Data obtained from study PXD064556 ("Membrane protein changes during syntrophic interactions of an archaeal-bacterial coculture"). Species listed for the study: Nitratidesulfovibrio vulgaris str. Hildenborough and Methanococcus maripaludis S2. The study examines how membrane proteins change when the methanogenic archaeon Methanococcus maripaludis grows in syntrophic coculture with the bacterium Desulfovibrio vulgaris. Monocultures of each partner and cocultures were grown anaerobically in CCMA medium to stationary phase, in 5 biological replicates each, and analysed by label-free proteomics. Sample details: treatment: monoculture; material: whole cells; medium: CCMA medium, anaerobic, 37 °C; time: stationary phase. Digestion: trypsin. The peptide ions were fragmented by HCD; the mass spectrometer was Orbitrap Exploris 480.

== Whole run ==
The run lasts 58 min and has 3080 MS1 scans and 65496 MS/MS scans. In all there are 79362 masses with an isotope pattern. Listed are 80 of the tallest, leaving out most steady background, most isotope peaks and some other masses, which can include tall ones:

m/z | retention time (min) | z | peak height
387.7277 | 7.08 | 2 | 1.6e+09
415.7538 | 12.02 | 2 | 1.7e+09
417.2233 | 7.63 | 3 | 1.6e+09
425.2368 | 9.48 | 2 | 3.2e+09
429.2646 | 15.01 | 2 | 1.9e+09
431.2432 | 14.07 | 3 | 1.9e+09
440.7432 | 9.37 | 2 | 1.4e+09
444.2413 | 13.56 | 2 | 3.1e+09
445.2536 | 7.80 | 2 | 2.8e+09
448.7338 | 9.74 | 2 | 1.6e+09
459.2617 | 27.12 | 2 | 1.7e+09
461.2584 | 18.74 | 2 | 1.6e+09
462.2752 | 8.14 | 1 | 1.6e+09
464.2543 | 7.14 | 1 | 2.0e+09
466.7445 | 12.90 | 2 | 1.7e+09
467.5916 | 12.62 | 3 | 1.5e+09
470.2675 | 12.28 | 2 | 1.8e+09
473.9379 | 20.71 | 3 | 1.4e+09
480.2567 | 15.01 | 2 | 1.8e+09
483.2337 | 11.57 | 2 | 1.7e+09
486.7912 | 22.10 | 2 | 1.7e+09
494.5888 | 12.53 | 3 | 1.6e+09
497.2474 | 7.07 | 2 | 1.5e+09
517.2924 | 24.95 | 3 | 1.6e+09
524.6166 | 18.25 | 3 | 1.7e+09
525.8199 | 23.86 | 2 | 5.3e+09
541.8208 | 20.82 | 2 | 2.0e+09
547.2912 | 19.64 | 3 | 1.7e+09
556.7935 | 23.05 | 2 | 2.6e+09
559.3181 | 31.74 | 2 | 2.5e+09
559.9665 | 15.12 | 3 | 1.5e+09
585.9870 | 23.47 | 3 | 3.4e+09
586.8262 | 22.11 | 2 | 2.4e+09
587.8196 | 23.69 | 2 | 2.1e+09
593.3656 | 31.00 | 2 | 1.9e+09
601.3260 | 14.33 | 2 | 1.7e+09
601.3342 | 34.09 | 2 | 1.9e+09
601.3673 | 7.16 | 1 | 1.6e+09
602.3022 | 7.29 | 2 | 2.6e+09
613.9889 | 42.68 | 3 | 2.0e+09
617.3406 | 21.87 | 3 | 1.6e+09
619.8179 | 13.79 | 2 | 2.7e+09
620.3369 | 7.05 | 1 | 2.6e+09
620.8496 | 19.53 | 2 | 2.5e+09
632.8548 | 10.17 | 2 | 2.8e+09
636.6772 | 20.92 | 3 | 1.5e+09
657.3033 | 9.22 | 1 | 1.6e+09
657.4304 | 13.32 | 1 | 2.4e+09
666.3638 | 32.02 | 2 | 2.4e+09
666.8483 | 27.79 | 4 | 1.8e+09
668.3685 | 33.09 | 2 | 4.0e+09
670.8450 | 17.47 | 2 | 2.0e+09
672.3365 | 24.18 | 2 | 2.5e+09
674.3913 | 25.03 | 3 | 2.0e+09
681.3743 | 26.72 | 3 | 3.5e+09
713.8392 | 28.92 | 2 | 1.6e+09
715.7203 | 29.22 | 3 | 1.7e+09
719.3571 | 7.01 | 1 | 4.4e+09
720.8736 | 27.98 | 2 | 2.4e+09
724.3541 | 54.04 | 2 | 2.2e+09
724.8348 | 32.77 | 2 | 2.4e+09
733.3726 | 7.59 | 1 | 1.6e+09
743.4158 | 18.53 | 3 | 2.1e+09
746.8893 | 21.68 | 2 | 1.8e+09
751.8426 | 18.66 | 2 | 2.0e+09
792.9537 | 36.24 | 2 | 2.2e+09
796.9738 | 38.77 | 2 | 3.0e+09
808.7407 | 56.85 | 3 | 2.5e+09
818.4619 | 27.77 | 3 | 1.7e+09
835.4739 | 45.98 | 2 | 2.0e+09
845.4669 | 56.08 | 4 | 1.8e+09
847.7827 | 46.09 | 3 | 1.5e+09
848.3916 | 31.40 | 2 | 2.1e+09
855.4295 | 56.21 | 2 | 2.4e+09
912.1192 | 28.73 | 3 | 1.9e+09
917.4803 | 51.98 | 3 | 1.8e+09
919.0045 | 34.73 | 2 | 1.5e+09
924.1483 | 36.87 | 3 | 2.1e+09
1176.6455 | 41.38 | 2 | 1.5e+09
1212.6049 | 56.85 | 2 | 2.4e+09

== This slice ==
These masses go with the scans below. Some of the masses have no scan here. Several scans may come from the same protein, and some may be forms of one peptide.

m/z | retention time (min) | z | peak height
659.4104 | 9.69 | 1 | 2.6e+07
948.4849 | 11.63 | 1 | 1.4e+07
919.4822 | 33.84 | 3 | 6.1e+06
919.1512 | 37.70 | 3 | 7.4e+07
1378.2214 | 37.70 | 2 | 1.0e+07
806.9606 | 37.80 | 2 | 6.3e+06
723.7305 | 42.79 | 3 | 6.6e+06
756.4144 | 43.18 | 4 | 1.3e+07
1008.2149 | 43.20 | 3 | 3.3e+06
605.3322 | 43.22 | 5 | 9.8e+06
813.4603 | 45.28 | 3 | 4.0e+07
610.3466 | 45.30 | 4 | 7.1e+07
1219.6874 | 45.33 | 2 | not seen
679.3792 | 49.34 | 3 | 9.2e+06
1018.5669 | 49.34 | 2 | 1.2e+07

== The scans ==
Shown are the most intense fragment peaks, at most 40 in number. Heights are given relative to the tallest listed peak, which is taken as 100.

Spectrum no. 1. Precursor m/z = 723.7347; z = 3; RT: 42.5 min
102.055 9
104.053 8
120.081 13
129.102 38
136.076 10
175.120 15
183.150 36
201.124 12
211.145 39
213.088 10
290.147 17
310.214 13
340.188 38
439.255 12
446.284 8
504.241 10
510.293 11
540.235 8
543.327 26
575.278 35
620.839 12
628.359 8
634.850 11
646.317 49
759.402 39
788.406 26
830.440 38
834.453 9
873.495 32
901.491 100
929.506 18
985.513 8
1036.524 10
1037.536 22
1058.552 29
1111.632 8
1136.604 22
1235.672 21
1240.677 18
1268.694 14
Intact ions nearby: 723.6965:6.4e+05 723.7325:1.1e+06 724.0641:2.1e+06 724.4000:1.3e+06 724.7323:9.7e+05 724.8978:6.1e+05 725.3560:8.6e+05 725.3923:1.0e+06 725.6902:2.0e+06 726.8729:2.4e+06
Fragment ions:
175.12 → y1 +R
290.15 → y2 +D
504.24 → y4 +VD
575.28 → y5 +A
646.32 → y6 +A
759.40 → y7 +I
830.44 → y8 +A
929.51 → y9 +V
1058.55 → y10 +E
1268.69 → y12 +PI
634.85 → y12(2+)
788.41 → b7
901.49 → b8 +I
1111.63 → b10 +PI
1240.68 → b11 +E
620.84 → b11(2+)
873.50 → a8
183.15 → internal IP-28
211.15 → internal IP
340.19 → internal PIE
439.26 → internal PIEV
510.29 → internal PIEVA
102.06 → imm(E)
120.08 → imm(F)
Possible peptides:
  VFRDNVGIPIEVAIAAVDDR [good]

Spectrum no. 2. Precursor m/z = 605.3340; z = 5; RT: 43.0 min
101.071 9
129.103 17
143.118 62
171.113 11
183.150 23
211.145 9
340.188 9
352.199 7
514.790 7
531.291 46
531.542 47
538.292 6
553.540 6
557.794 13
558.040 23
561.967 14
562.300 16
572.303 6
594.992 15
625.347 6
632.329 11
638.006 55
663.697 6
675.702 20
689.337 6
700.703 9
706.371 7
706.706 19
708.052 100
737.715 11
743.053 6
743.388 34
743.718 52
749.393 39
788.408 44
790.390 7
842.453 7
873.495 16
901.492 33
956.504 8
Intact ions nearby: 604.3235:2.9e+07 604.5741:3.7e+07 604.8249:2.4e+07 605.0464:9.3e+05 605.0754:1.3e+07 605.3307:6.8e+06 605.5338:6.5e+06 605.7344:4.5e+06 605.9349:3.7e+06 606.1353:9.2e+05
Fragment ions:
514.79 → y8(2+)
572.30 → y9(2+) +D
538.29 → y14(3+)
842.45 → y15(2+) +A
561.97 → y15(3+)
594.99 → y16(3+) +V
956.50 → y17(2+) +E
638.01 → y17(3+)
675.70 → y18(3+) +I
708.05 → y19(3+) +P
788.41 → b7
901.49 → b8 +I
873.50 → a8
340.19 → internal PIE
101.07 → imm(Q)
562.30 → y15(3+)+i
Possible peptides:
  VFRDNVGIPIEVAIAAVDDRLREQGNR [good]

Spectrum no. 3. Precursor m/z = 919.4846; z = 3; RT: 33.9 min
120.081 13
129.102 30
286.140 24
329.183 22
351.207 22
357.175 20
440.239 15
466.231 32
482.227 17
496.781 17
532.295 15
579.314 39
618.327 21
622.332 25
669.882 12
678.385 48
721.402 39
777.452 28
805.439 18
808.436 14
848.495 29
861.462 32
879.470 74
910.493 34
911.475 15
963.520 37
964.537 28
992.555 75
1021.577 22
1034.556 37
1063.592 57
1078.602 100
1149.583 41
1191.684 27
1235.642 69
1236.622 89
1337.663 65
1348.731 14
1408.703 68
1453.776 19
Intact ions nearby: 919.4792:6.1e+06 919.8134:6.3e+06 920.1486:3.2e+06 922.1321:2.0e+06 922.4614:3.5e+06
Fragment ions:
351.21 → y3 +GFK
466.23 → y4 +D
579.31 → y5 +I
678.39 → y6 +V
777.45 → y7 +V
848.50 → y8 +A
963.52 → y9 +D
1034.56 → y10 +A
1149.58 → y11 +D
1236.62 → y12 +S
1337.66 → y13 +T
1408.70 → y14 +A
622.33 → b6
721.40 → b7 +V
808.44 → b8 +S
879.47 → b9 +A
440.24 → b9(2+)
992.56 → b10 +I
496.78 → b10(2+)
1063.59 → b11 +A
532.30 → b11(2+)
1235.64 → b13 +N(deam)G
618.33 → b13(2+)
1348.73 → b14 +I
129.10 → y1-18
861.46 → b9-18
286.14 → internal N(deam)GI
357.18 → internal IAN(deam)G
120.08 → imm(F)
Possible peptides:
  ISAVHNVSAIAN(deam)GIATSDADAVVIDGFK [good]

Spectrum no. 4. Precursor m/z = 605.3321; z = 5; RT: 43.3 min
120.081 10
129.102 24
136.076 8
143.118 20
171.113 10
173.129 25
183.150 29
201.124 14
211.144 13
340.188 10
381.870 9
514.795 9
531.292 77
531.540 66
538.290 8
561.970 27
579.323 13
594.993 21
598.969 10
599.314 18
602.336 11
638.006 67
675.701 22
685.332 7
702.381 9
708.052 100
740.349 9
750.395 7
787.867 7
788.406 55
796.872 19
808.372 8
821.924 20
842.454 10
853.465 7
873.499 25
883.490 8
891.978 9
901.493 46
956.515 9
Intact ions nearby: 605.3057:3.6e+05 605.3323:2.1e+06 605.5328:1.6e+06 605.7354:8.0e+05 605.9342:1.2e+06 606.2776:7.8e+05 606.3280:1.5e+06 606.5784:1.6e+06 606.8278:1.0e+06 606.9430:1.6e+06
The same precursor as scan 2 and at about the same time. The peaks in common include that scan's y14(3+), y15(2+), y15(3+), y16(3+), y17(2+), y17(3+), y18(3+) and y19(3+).
Fragment ions:
514.80 → y8(2+)
381.87 → y9(3+) +D
750.40 → y13(2+)
538.29 → y14(3+) +I
842.45 → y15(2+) +A
561.97 → y15(3+)
891.98 → y16(2+) +V
594.99 → y16(3+)
956.52 → y17(2+) +E
638.01 → y17(3+)
675.70 → y18(3+) +I
708.05 → y19(3+) +P
788.41 → b7
901.49 → b8 +I
883.49 → b8-18
873.50 → a8
143.12 → internal GI-28
171.11 → internal GI
183.15 → internal IP-28
211.14 → internal IP
340.19 → internal PIE
120.08 → imm(F)
Possible peptides:
  VFRDNVGIPIEVAIAAVDDRLREQGNR [good]

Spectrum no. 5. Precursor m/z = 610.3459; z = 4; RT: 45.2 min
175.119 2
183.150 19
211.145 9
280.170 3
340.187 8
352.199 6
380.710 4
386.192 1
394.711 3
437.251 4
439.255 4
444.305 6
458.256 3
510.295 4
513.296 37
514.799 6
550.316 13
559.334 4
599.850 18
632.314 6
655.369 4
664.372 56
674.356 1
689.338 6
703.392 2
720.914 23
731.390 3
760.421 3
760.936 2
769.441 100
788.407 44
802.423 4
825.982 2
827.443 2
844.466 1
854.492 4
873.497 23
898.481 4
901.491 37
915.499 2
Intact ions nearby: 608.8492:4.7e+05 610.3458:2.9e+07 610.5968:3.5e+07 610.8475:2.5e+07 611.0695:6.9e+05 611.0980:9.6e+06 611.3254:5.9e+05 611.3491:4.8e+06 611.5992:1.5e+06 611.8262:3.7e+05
Compared with scan 1, the neutral mass is about 269.17 Da heavier. Recurring here: that scan's b7, b8 and y1. Moved by the same mass, divided by the ion's charge: scan 1's y5 to 844.47 (y7 here), y6 to 915.50 (y8 here), y12(2+) to 769.44 (y14(2+) here).
Fragment ions:
175.12 → y1 +R
444.31 → y3 +RL
559.33 → y4 +D
280.17 → y4(2+)
674.36 → y5 +D
844.47 → y7 +AV
915.50 → y8 +A
458.26 → y8(2+)
514.80 → y9(2+) +I
550.32 → y10(2+) +A
599.85 → y11(2+) +V
664.37 → y12(2+) +E
720.91 → y13(2+) +I
769.44 → y14(2+) +P
513.30 → y14(3+)
825.98 → y15(2+) +I
854.49 → y16(2+) +G
632.31 → b5
731.39 → b6 +V
788.41 → b7 +G
394.71 → b7(2+)
901.49 → b8 +I
827.44 → y7-17
898.48 → y8-17
655.37 → y12-18(2+)
386.19 → b7-17(2+)
703.39 → a6
873.50 → a8
183.15 → internal IP-28
211.15 → internal IP
340.19 → internal PIE
439.26 → internal PIEV
510.30 → internal PIEVA
Possible peptides:
  VFRDNVGIPIEVAIAAVDDRLR [firm]

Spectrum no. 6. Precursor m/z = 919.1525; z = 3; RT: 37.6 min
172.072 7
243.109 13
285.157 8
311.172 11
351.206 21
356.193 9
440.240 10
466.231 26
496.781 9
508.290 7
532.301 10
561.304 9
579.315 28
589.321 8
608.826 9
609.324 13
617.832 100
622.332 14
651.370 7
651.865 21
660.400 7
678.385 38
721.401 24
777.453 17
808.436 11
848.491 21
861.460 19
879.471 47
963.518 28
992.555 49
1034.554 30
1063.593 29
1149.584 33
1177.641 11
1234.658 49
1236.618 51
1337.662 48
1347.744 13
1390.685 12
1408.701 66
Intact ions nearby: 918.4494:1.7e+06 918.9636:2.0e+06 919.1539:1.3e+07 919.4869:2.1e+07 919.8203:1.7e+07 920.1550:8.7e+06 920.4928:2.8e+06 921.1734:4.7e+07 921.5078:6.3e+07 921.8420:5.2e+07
Against scan 3, this peptide measures about 1.00 Da lighter. The peaks in common include scan 3's y7, y8, y9, y10, y11, y12, y13 and y14. Moved by the same mass, divided by the ion's charge: scan 3's b13 to 1234.66, b13(2+) to 617.83, b14 to 1347.74.
Fragment ions:
351.21 → y3 +GFK
466.23 → y4 +D
579.32 → y5 +I
678.39 → y6 +V
777.45 → y7 +V
848.49 → y8 +A
963.52 → y9 +D
1034.55 → y10 +A
1149.58 → y11 +D
1236.62 → y12 +S
1337.66 → y13 +T
1408.70 → y14 +A
508.29 → b5
622.33 → b6 +N
721.40 → b7 +V
808.44 → b8 +S
879.47 → b9 +A
440.24 → b9(2+)
992.56 → b10 +I
496.78 → b10(2+)
1063.59 → b11 +A
532.30 → b11(2+)
1177.64 → b12 +N
589.32 → b12(2+)
1234.66 → b13 +G
617.83 → b13(2+)
1347.74 → b14 +I
561.30 → y5-18
1390.69 → y14-18
608.83 → b13-18(2+)
609.32 → b13-17(2+)
172.07 → internal NG
243.11 → internal ANG
285.16 → internal NGI
356.19 → internal IANG
Possible peptides:
  ISAVHNVSAIANGIATSDADAVVIDGFK [firm]

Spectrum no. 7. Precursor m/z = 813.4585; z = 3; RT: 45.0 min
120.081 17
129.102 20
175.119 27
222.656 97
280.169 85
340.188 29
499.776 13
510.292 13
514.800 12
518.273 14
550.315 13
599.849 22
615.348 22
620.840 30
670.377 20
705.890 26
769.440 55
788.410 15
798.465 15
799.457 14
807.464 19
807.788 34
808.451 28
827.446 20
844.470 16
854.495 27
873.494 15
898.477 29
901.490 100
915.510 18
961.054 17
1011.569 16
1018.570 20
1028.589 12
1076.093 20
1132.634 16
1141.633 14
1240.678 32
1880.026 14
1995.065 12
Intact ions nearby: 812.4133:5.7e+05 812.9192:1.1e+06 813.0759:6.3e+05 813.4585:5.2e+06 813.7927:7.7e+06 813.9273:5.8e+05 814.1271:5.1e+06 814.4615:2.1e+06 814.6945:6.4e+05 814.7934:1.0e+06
The same neutral mass as scan 5, at another charge and at about the same time. Recurring here: that scan's y4(2+), y7, y8, y9(2+), y10(2+), y11(2+), y14(2+) and y16(2+).
Fragment ions:
175.12 → y1 +R
222.66 → y3(2+) +RL
280.17 → y4(2+) +D
844.47 → y7 +AVD
915.51 → y8 +A
1028.59 → y9 +I
514.80 → y9(2+)
550.32 → y10(2+) +A
599.85 → y11(2+) +V
769.44 → y14(2+) +PIE
854.50 → y16(2+) +GI
961.05 → y18(2+) +NV
1018.57 → y19(2+) +D
518.27 → b4
788.41 → b7 +NVG
901.49 → b8 +I
499.78 → b9(2+) +P
1240.68 → b11 +IE
620.84 → b11(2+)
670.38 → b12(2+) +V
705.89 → b13(2+) +A
1880.03 → b18
1995.07 → b19 +D
1076.09 → b20(2+) +R
1132.63 → b21(2+) +L
827.45 → y7-17
898.48 → y8-17
1011.57 → y9-17
873.49 → a8
807.46 → precursor-18(3+)
807.79 → precursor-17(3+)
340.19 → internal PIE
510.29 → internal PIEVA
120.08 → imm(F)
Possible peptides:
  VFRDNVGIPIEVAIAAVDDRLR [firm]

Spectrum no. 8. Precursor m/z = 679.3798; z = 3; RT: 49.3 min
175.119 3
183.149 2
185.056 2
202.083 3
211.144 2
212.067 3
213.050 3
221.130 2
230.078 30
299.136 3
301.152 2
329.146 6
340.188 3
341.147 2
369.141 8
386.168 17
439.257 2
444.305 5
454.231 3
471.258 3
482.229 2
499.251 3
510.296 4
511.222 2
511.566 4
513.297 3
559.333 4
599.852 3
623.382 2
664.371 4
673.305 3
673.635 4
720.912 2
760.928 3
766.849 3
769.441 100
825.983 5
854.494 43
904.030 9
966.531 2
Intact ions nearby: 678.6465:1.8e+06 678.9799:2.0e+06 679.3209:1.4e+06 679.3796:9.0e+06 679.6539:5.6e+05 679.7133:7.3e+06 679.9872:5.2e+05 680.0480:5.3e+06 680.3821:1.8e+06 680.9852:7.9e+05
Compared with scan 7, this peptide measures about 402.24 Da lighter. Shared peaks include that scan's y1, y11(2+), y14(2+) and y16(2+). Moved by the same mass: that scan's b7 to 386.17 (b4 here), b8 to 499.25 (b5 here).
Fragment ions:
175.12 → y1 +R
444.31 → y3 +RL
559.33 → y4 +D
599.85 → y11(2+)
664.37 → y12(2+) +E
720.91 → y13(2+) +I
769.44 → y14(2+) +P
825.98 → y15(2+) +I
854.49 → y16(2+) +G
904.03 → y17(2+) +V
230.08 → b2 +DN
329.15 → b3 +V
386.17 → b4 +G
499.25 → b5 +I
760.93 → y14-17(2+)
212.07 → b2-18
213.05 → b2-17
369.14 → b4-17
482.23 → b5-17
202.08 → a2
301.15 → a3
471.26 → a5
183.15 → internal IP-28
211.14 → internal IP
340.19 → internal PIE
439.26 → internal PIEV
510.30 → internal PIEVA
623.38 → internal PIEVAI
Possible peptides:
  DNVGIPIEVAIAAVDDRLR [firm]

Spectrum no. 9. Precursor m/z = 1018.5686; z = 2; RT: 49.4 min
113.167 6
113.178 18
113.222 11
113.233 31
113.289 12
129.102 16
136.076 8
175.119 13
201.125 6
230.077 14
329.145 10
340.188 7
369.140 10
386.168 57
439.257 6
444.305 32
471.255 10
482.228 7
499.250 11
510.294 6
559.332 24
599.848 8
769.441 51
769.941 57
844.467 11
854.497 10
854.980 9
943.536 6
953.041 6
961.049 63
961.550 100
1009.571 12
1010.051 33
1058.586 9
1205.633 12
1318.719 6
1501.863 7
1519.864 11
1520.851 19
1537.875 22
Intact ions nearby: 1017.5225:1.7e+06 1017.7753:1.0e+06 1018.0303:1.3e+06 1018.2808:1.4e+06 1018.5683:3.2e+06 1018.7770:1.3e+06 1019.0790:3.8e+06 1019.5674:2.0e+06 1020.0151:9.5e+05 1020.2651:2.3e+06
The same neutral mass as scan 8, in a different charge state and at about the same time. Recurring here: that scan's b4, b5, y1, y3, y4, y11(2+), y14(2+) and y16(2+).
Fragment ions:
175.12 → y1 +R
444.31 → y3 +RL
559.33 → y4 +D
844.47 → y7 +AVD
599.85 → y11(2+)
1537.88 → y14 +PIE
769.44 → y14(2+)
854.50 → y16(2+) +GI
961.05 → y18(2+) +NV
230.08 → b2 +DN
329.15 → b3 +V
386.17 → b4 +G
499.25 → b5 +I
1519.86 → y14-18
1520.85 → y14-17
369.14 → b4-17
482.23 → b5-17
471.26 → a5
1010.05 → precursor-17(2+)
340.19 → internal PIE
439.26 → internal PIEV
510.29 → internal PIEVA
769.94 → y14(2+)+i
961.55 → y18(2+)+i
Possible peptides:
  DNVGIPIEVAIAAVDDRLR [firm]

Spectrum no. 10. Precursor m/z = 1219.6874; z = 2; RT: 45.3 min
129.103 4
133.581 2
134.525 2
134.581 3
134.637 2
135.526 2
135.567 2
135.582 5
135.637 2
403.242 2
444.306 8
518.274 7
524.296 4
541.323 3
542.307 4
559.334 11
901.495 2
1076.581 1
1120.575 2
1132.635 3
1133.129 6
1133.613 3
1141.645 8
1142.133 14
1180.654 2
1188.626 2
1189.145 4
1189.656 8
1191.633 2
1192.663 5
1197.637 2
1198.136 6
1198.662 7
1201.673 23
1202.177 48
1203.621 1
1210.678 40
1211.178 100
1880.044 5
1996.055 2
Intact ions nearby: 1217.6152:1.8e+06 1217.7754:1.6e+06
The same neutral mass as scan 5, in a different charge state and at about the same time. Shared peaks include that scan's b8, y3 and y4.
Fragment ions:
444.31 → y3 +RLR
559.33 → y4 +D
403.24 → b3 +VFR
518.27 → b4 +D
901.50 → b8
1880.04 → b18
1132.64 → b21(2+) +DRL
541.32 → y4-18
542.31 → y4-17
1210.68 → precursor-18(2+)
1211.18 → precursor-17(2+)
1133.13 → b21(2+)+i
Possible peptides:
  VFRDNVGIPIEVAIAAVDDRLR [good]

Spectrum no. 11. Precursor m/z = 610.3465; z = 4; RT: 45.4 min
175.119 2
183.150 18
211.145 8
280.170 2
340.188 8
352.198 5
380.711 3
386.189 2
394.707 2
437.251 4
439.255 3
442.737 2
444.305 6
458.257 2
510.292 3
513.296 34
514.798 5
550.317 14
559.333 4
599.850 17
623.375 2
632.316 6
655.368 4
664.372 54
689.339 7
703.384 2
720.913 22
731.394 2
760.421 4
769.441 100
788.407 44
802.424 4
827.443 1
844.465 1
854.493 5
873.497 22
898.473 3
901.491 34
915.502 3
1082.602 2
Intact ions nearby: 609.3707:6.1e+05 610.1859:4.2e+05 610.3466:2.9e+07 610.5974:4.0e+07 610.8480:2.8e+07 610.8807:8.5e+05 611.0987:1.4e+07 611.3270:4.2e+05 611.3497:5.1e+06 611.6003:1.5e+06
Same precursor as scan 5 and at about the same time. The peaks in common include scan 5's y9(2+), y10(2+), y11(2+), y12(2+), y13(2+), y14(2+), y14(3+) and y16(2+).
Fragment ions:
175.12 → y1 +R
444.31 → y3 +RL
559.33 → y4 +D
280.17 → y4(2+)
844.47 → y7 +AVD
915.50 → y8 +A
458.26 → y8(2+)
514.80 → y9(2+) +I
550.32 → y10(2+) +A
599.85 → y11(2+) +V
664.37 → y12(2+) +E
720.91 → y13(2+) +I
769.44 → y14(2+) +P
513.30 → y14(3+)
854.49 → y16(2+) +GI
632.32 → b5
788.41 → b7 +VG
394.71 → b7(2+)
901.49 → b8 +I
827.44 → y7-17
898.47 → y8-17
1082.60 → y10-17
655.37 → y12-18(2+)
442.74 → b8-17(2+)
873.50 → a8
183.15 → internal IP-28
211.15 → internal IP
340.19 → internal PIE
439.26 → internal PIEV
510.29 → internal PIEVA
623.38 → internal PIEVAI
Possible peptides:
  VFRDNVGIPIEVAIAAVDDRLR [firm]

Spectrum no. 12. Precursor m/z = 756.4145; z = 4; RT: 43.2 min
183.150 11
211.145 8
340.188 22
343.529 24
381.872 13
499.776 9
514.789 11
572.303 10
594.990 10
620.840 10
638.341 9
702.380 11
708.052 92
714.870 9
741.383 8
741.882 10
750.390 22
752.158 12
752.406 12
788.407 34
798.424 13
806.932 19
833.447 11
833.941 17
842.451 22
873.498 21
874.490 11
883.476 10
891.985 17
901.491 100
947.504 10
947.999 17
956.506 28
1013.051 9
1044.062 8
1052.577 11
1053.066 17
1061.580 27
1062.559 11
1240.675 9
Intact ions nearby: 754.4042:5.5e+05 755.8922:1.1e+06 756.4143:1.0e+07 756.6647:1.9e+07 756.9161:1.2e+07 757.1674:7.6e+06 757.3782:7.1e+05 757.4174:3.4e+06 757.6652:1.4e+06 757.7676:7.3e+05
The same neutral mass as scan 2, at another charge and at about the same time. Recurring here: scan 2's b7, b8, y8(2+), y9(2+), y15(2+), y16(3+), y17(2+) and y19(3+).
Fragment ions:
514.79 → y8(2+)
343.53 → y8(3+)
572.30 → y9(2+) +D
381.87 → y9(3+)
714.87 → y12(2+) +AVD
750.39 → y13(2+) +A
806.93 → y14(2+) +I
842.45 → y15(2+) +A
891.99 → y16(2+) +V
594.99 → y16(3+)
956.51 → y17(2+) +E
1013.05 → y18(2+) +I
1061.58 → y19(2+) +P
708.05 → y19(3+)
788.41 → b7
901.49 → b8 +I
499.78 → b9(2+) +P
1240.68 → b11 +IE
620.84 → b11(2+)
741.38 → y6-18
741.88 → y13-17(2+)
798.42 → y14-17(2+)
833.45 → y15-18(2+)
833.94 → y15-17(2+)
947.50 → y17-18(2+)
948.00 → y17-17(2+)
1052.58 → y19-18(2+)
1053.07 → y19-17(2+)
883.48 → b8-18
874.49 → b17-17(2+)
873.50 → a8
752.16 → precursor-17(4+)
183.15 → internal IP-28
211.15 → internal IP
340.19 → internal PIE
752.41 → precursor-17(4+)+i
Possible peptides:
  VFRDNVGIPIEVAIAAVDDRLREQGNR [good]

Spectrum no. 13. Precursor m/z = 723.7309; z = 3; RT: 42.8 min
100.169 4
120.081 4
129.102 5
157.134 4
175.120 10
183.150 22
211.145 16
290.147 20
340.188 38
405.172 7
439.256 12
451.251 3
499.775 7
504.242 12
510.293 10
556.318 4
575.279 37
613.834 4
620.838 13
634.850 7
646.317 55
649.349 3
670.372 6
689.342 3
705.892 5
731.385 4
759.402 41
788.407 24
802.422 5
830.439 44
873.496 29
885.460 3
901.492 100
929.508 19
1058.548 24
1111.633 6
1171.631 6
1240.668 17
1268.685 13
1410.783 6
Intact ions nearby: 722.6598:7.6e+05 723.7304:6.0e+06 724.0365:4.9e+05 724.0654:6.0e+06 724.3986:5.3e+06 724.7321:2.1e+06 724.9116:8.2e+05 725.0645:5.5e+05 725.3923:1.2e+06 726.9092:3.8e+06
The same precursor as scan 1 and at about the same time. Shared peaks include scan 1's y5, y6, y7, y8, y9, y10, y12 and y12(2+).
Fragment ions:
175.12 → y1 +R
290.15 → y2 +D
405.17 → y3 +D
504.24 → y4 +V
575.28 → y5 +A
646.32 → y6 +A
759.40 → y7 +I
830.44 → y8 +A
929.51 → y9 +V
1058.55 → y10 +E
1171.63 → y11 +I
1268.69 → y12 +P
634.85 → y12(2+)
731.39 → b6
788.41 → b7 +G
901.49 → b8 +I
451.25 → b8(2+)
499.78 → b9(2+) +P
1111.63 → b10 +I
556.32 → b10(2+)
1240.67 → b11 +E
620.84 → b11(2+)
670.37 → b12(2+) +V
1410.78 → b13 +A
705.89 → b13(2+)
873.50 → a8
183.15 → internal IP-28
211.15 → internal IP
340.19 → internal PIE
439.26 → internal PIEV
510.29 → internal PIEVA
120.08 → imm(F)
Possible peptides:
  VFRDNVGIPIEVAIAAVDDR [firm]

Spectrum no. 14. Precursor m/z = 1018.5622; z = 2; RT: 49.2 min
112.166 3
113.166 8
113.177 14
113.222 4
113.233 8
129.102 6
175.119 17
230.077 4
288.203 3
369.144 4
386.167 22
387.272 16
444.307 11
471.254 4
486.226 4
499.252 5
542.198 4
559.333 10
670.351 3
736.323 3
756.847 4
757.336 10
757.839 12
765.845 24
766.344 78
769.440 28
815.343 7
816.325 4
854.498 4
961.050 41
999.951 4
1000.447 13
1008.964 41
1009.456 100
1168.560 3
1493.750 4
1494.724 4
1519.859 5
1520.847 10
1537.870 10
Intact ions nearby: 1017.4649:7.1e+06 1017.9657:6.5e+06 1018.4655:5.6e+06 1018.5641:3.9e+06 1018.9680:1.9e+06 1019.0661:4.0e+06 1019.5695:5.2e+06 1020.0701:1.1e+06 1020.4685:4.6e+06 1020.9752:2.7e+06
The same neutral mass as scan 8, in a different charge state and at about the same time. Recurring here: that scan's b2, b4, b5, y1, y3, y4, y14(2+) and y16(2+).
Fragment ions:
175.12 → y1 +R
288.20 → y2 +L
444.31 → y3 +R
559.33 → y4 +D
1537.87 → y14
769.44 → y14(2+)
854.50 → y16(2+) +GI
961.05 → y18(2+) +NV
230.08 → b2 +DN
386.17 → b4 +VG
499.25 → b5 +I
1519.86 → y14-18
1520.85 → y14-17
369.14 → b4-17
471.25 → a5
Possible peptides:
  DNVGIPIEVAIAAVDDRLR [firm]

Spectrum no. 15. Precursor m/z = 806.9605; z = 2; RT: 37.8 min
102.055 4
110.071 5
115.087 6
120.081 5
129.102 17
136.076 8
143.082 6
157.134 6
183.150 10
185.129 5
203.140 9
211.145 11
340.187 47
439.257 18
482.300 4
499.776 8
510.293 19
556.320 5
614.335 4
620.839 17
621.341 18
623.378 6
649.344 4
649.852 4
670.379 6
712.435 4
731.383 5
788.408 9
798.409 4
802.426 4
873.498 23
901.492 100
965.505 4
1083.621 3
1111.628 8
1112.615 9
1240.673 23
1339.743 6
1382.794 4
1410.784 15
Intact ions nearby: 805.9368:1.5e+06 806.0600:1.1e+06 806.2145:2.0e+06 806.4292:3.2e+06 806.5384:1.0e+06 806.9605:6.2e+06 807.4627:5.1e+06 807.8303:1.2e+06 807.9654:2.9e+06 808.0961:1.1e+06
Relative to scan 13, the neutral mass is about 556.26 Da lighter. The peaks in common include scan 13's b8, b9(2+), b10, b10(2+), b11, b11(2+), b12(2+) and b13. Shifted by that mass: scan 13's y7 to 203.14 (y2 here).
Fragment ions:
203.14 → y2 +IA
731.38 → b6
788.41 → b7 +G
901.49 → b8 +I
499.78 → b9(2+) +P
1111.63 → b10 +I
556.32 → b10(2+)
1240.67 → b11 +E
620.84 → b11(2+)
1339.74 → b12 +V
670.38 → b12(2+)
1410.78 → b13 +A
185.13 → y2-18
873.50 → a8
183.15 → internal IP-28
211.15 → internal IP
340.19 → internal PIE
439.26 → internal PIEV
510.29 → internal PIEVA
623.38 → internal PIEVAI
102.06 → imm(E)
120.08 → imm(F)
621.34 → b11(2+)+i
Possible peptides:
  VFRDNVGIPIEVAIA [firm]

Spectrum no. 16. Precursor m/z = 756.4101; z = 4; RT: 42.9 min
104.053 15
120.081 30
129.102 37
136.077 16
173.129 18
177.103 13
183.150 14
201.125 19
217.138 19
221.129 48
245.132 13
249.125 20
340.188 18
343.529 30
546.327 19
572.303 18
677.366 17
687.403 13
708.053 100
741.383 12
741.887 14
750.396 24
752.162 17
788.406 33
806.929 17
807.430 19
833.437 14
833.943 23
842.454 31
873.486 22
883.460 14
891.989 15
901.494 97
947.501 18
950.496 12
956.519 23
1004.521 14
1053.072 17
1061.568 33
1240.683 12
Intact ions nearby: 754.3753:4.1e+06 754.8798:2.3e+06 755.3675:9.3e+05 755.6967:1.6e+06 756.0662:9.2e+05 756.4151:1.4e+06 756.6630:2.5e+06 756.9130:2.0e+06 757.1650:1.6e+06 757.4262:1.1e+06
The same neutral mass as scan 4, in a different charge state and at about the same time. Recurring here: scan 4's b7, b8, y13(2+), y15(2+), y16(2+), y17(2+) and y19(3+).
Fragment ions:
343.53 → y8(3+)
572.30 → y9(2+) +D
750.40 → y13(2+)
806.93 → y14(2+) +I
842.45 → y15(2+) +A
891.99 → y16(2+) +V
956.52 → y17(2+) +E
1061.57 → y19(2+) +PI
708.05 → y19(3+)
788.41 → b7
901.49 → b8 +I
1240.68 → b11 +PIE
741.38 → y6-18
741.89 → y13-17(2+)
833.44 → y15-18(2+)
833.94 → y15-17(2+)
883.46 → y16-17(2+)
947.50 → y17-18(2+)
1004.52 → y18-17(2+)
1053.07 → y19-17(2+)
752.16 → precursor-17(4+)
340.19 → internal PIE
120.08 → imm(F)
807.43 → y14(2+)+i
Possible peptides:
  VFRDNVGIPIEVAIAAVDDRLREQGNR [good]

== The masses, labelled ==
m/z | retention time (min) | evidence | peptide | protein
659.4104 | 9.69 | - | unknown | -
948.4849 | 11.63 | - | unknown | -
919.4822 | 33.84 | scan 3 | ISAVHNVSAIAN(deam)GIATSDADAVVIDGFK | gltB
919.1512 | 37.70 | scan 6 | ISAVHNVSAIANGIATSDADAVVIDGFK | gltB
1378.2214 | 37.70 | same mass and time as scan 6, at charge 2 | ISAVHNVSAIANGIATSDADAVVIDGFK | gltB
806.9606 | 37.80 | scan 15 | VFRDNVGIPIEVAIA | gltB
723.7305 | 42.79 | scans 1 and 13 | VFRDNVGIPIEVAIAAVDDR | gltB
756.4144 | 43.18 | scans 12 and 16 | VFRDNVGIPIEVAIAAVDDRLREQGNR | gltB
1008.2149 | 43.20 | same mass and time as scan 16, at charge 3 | VFRDNVGIPIEVAIAAVDDRLREQGNR | gltB
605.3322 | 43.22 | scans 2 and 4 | VFRDNVGIPIEVAIAAVDDRLREQGNR | gltB
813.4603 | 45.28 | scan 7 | VFRDNVGIPIEVAIAAVDDRLR | gltB
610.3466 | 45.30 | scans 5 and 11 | VFRDNVGIPIEVAIAAVDDRLR | gltB
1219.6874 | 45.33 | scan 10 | VFRDNVGIPIEVAIAAVDDRLR | gltB
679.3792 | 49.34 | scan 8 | DNVGIPIEVAIAAVDDRLR | gltB
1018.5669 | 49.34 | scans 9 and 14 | DNVGIPIEVAIAAVDDRLR | gltB

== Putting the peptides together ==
- Scans 1, 2, 3, 4, 5, 6, 7, 8, 9, 10, 11, 12, 13, 14, 15 and 16: 6 peptides of Archaeal glutamate synthase [NADPH] (gltB, Q6M137). These scans cover residues 320-347 and 356-382 of its 510 residues.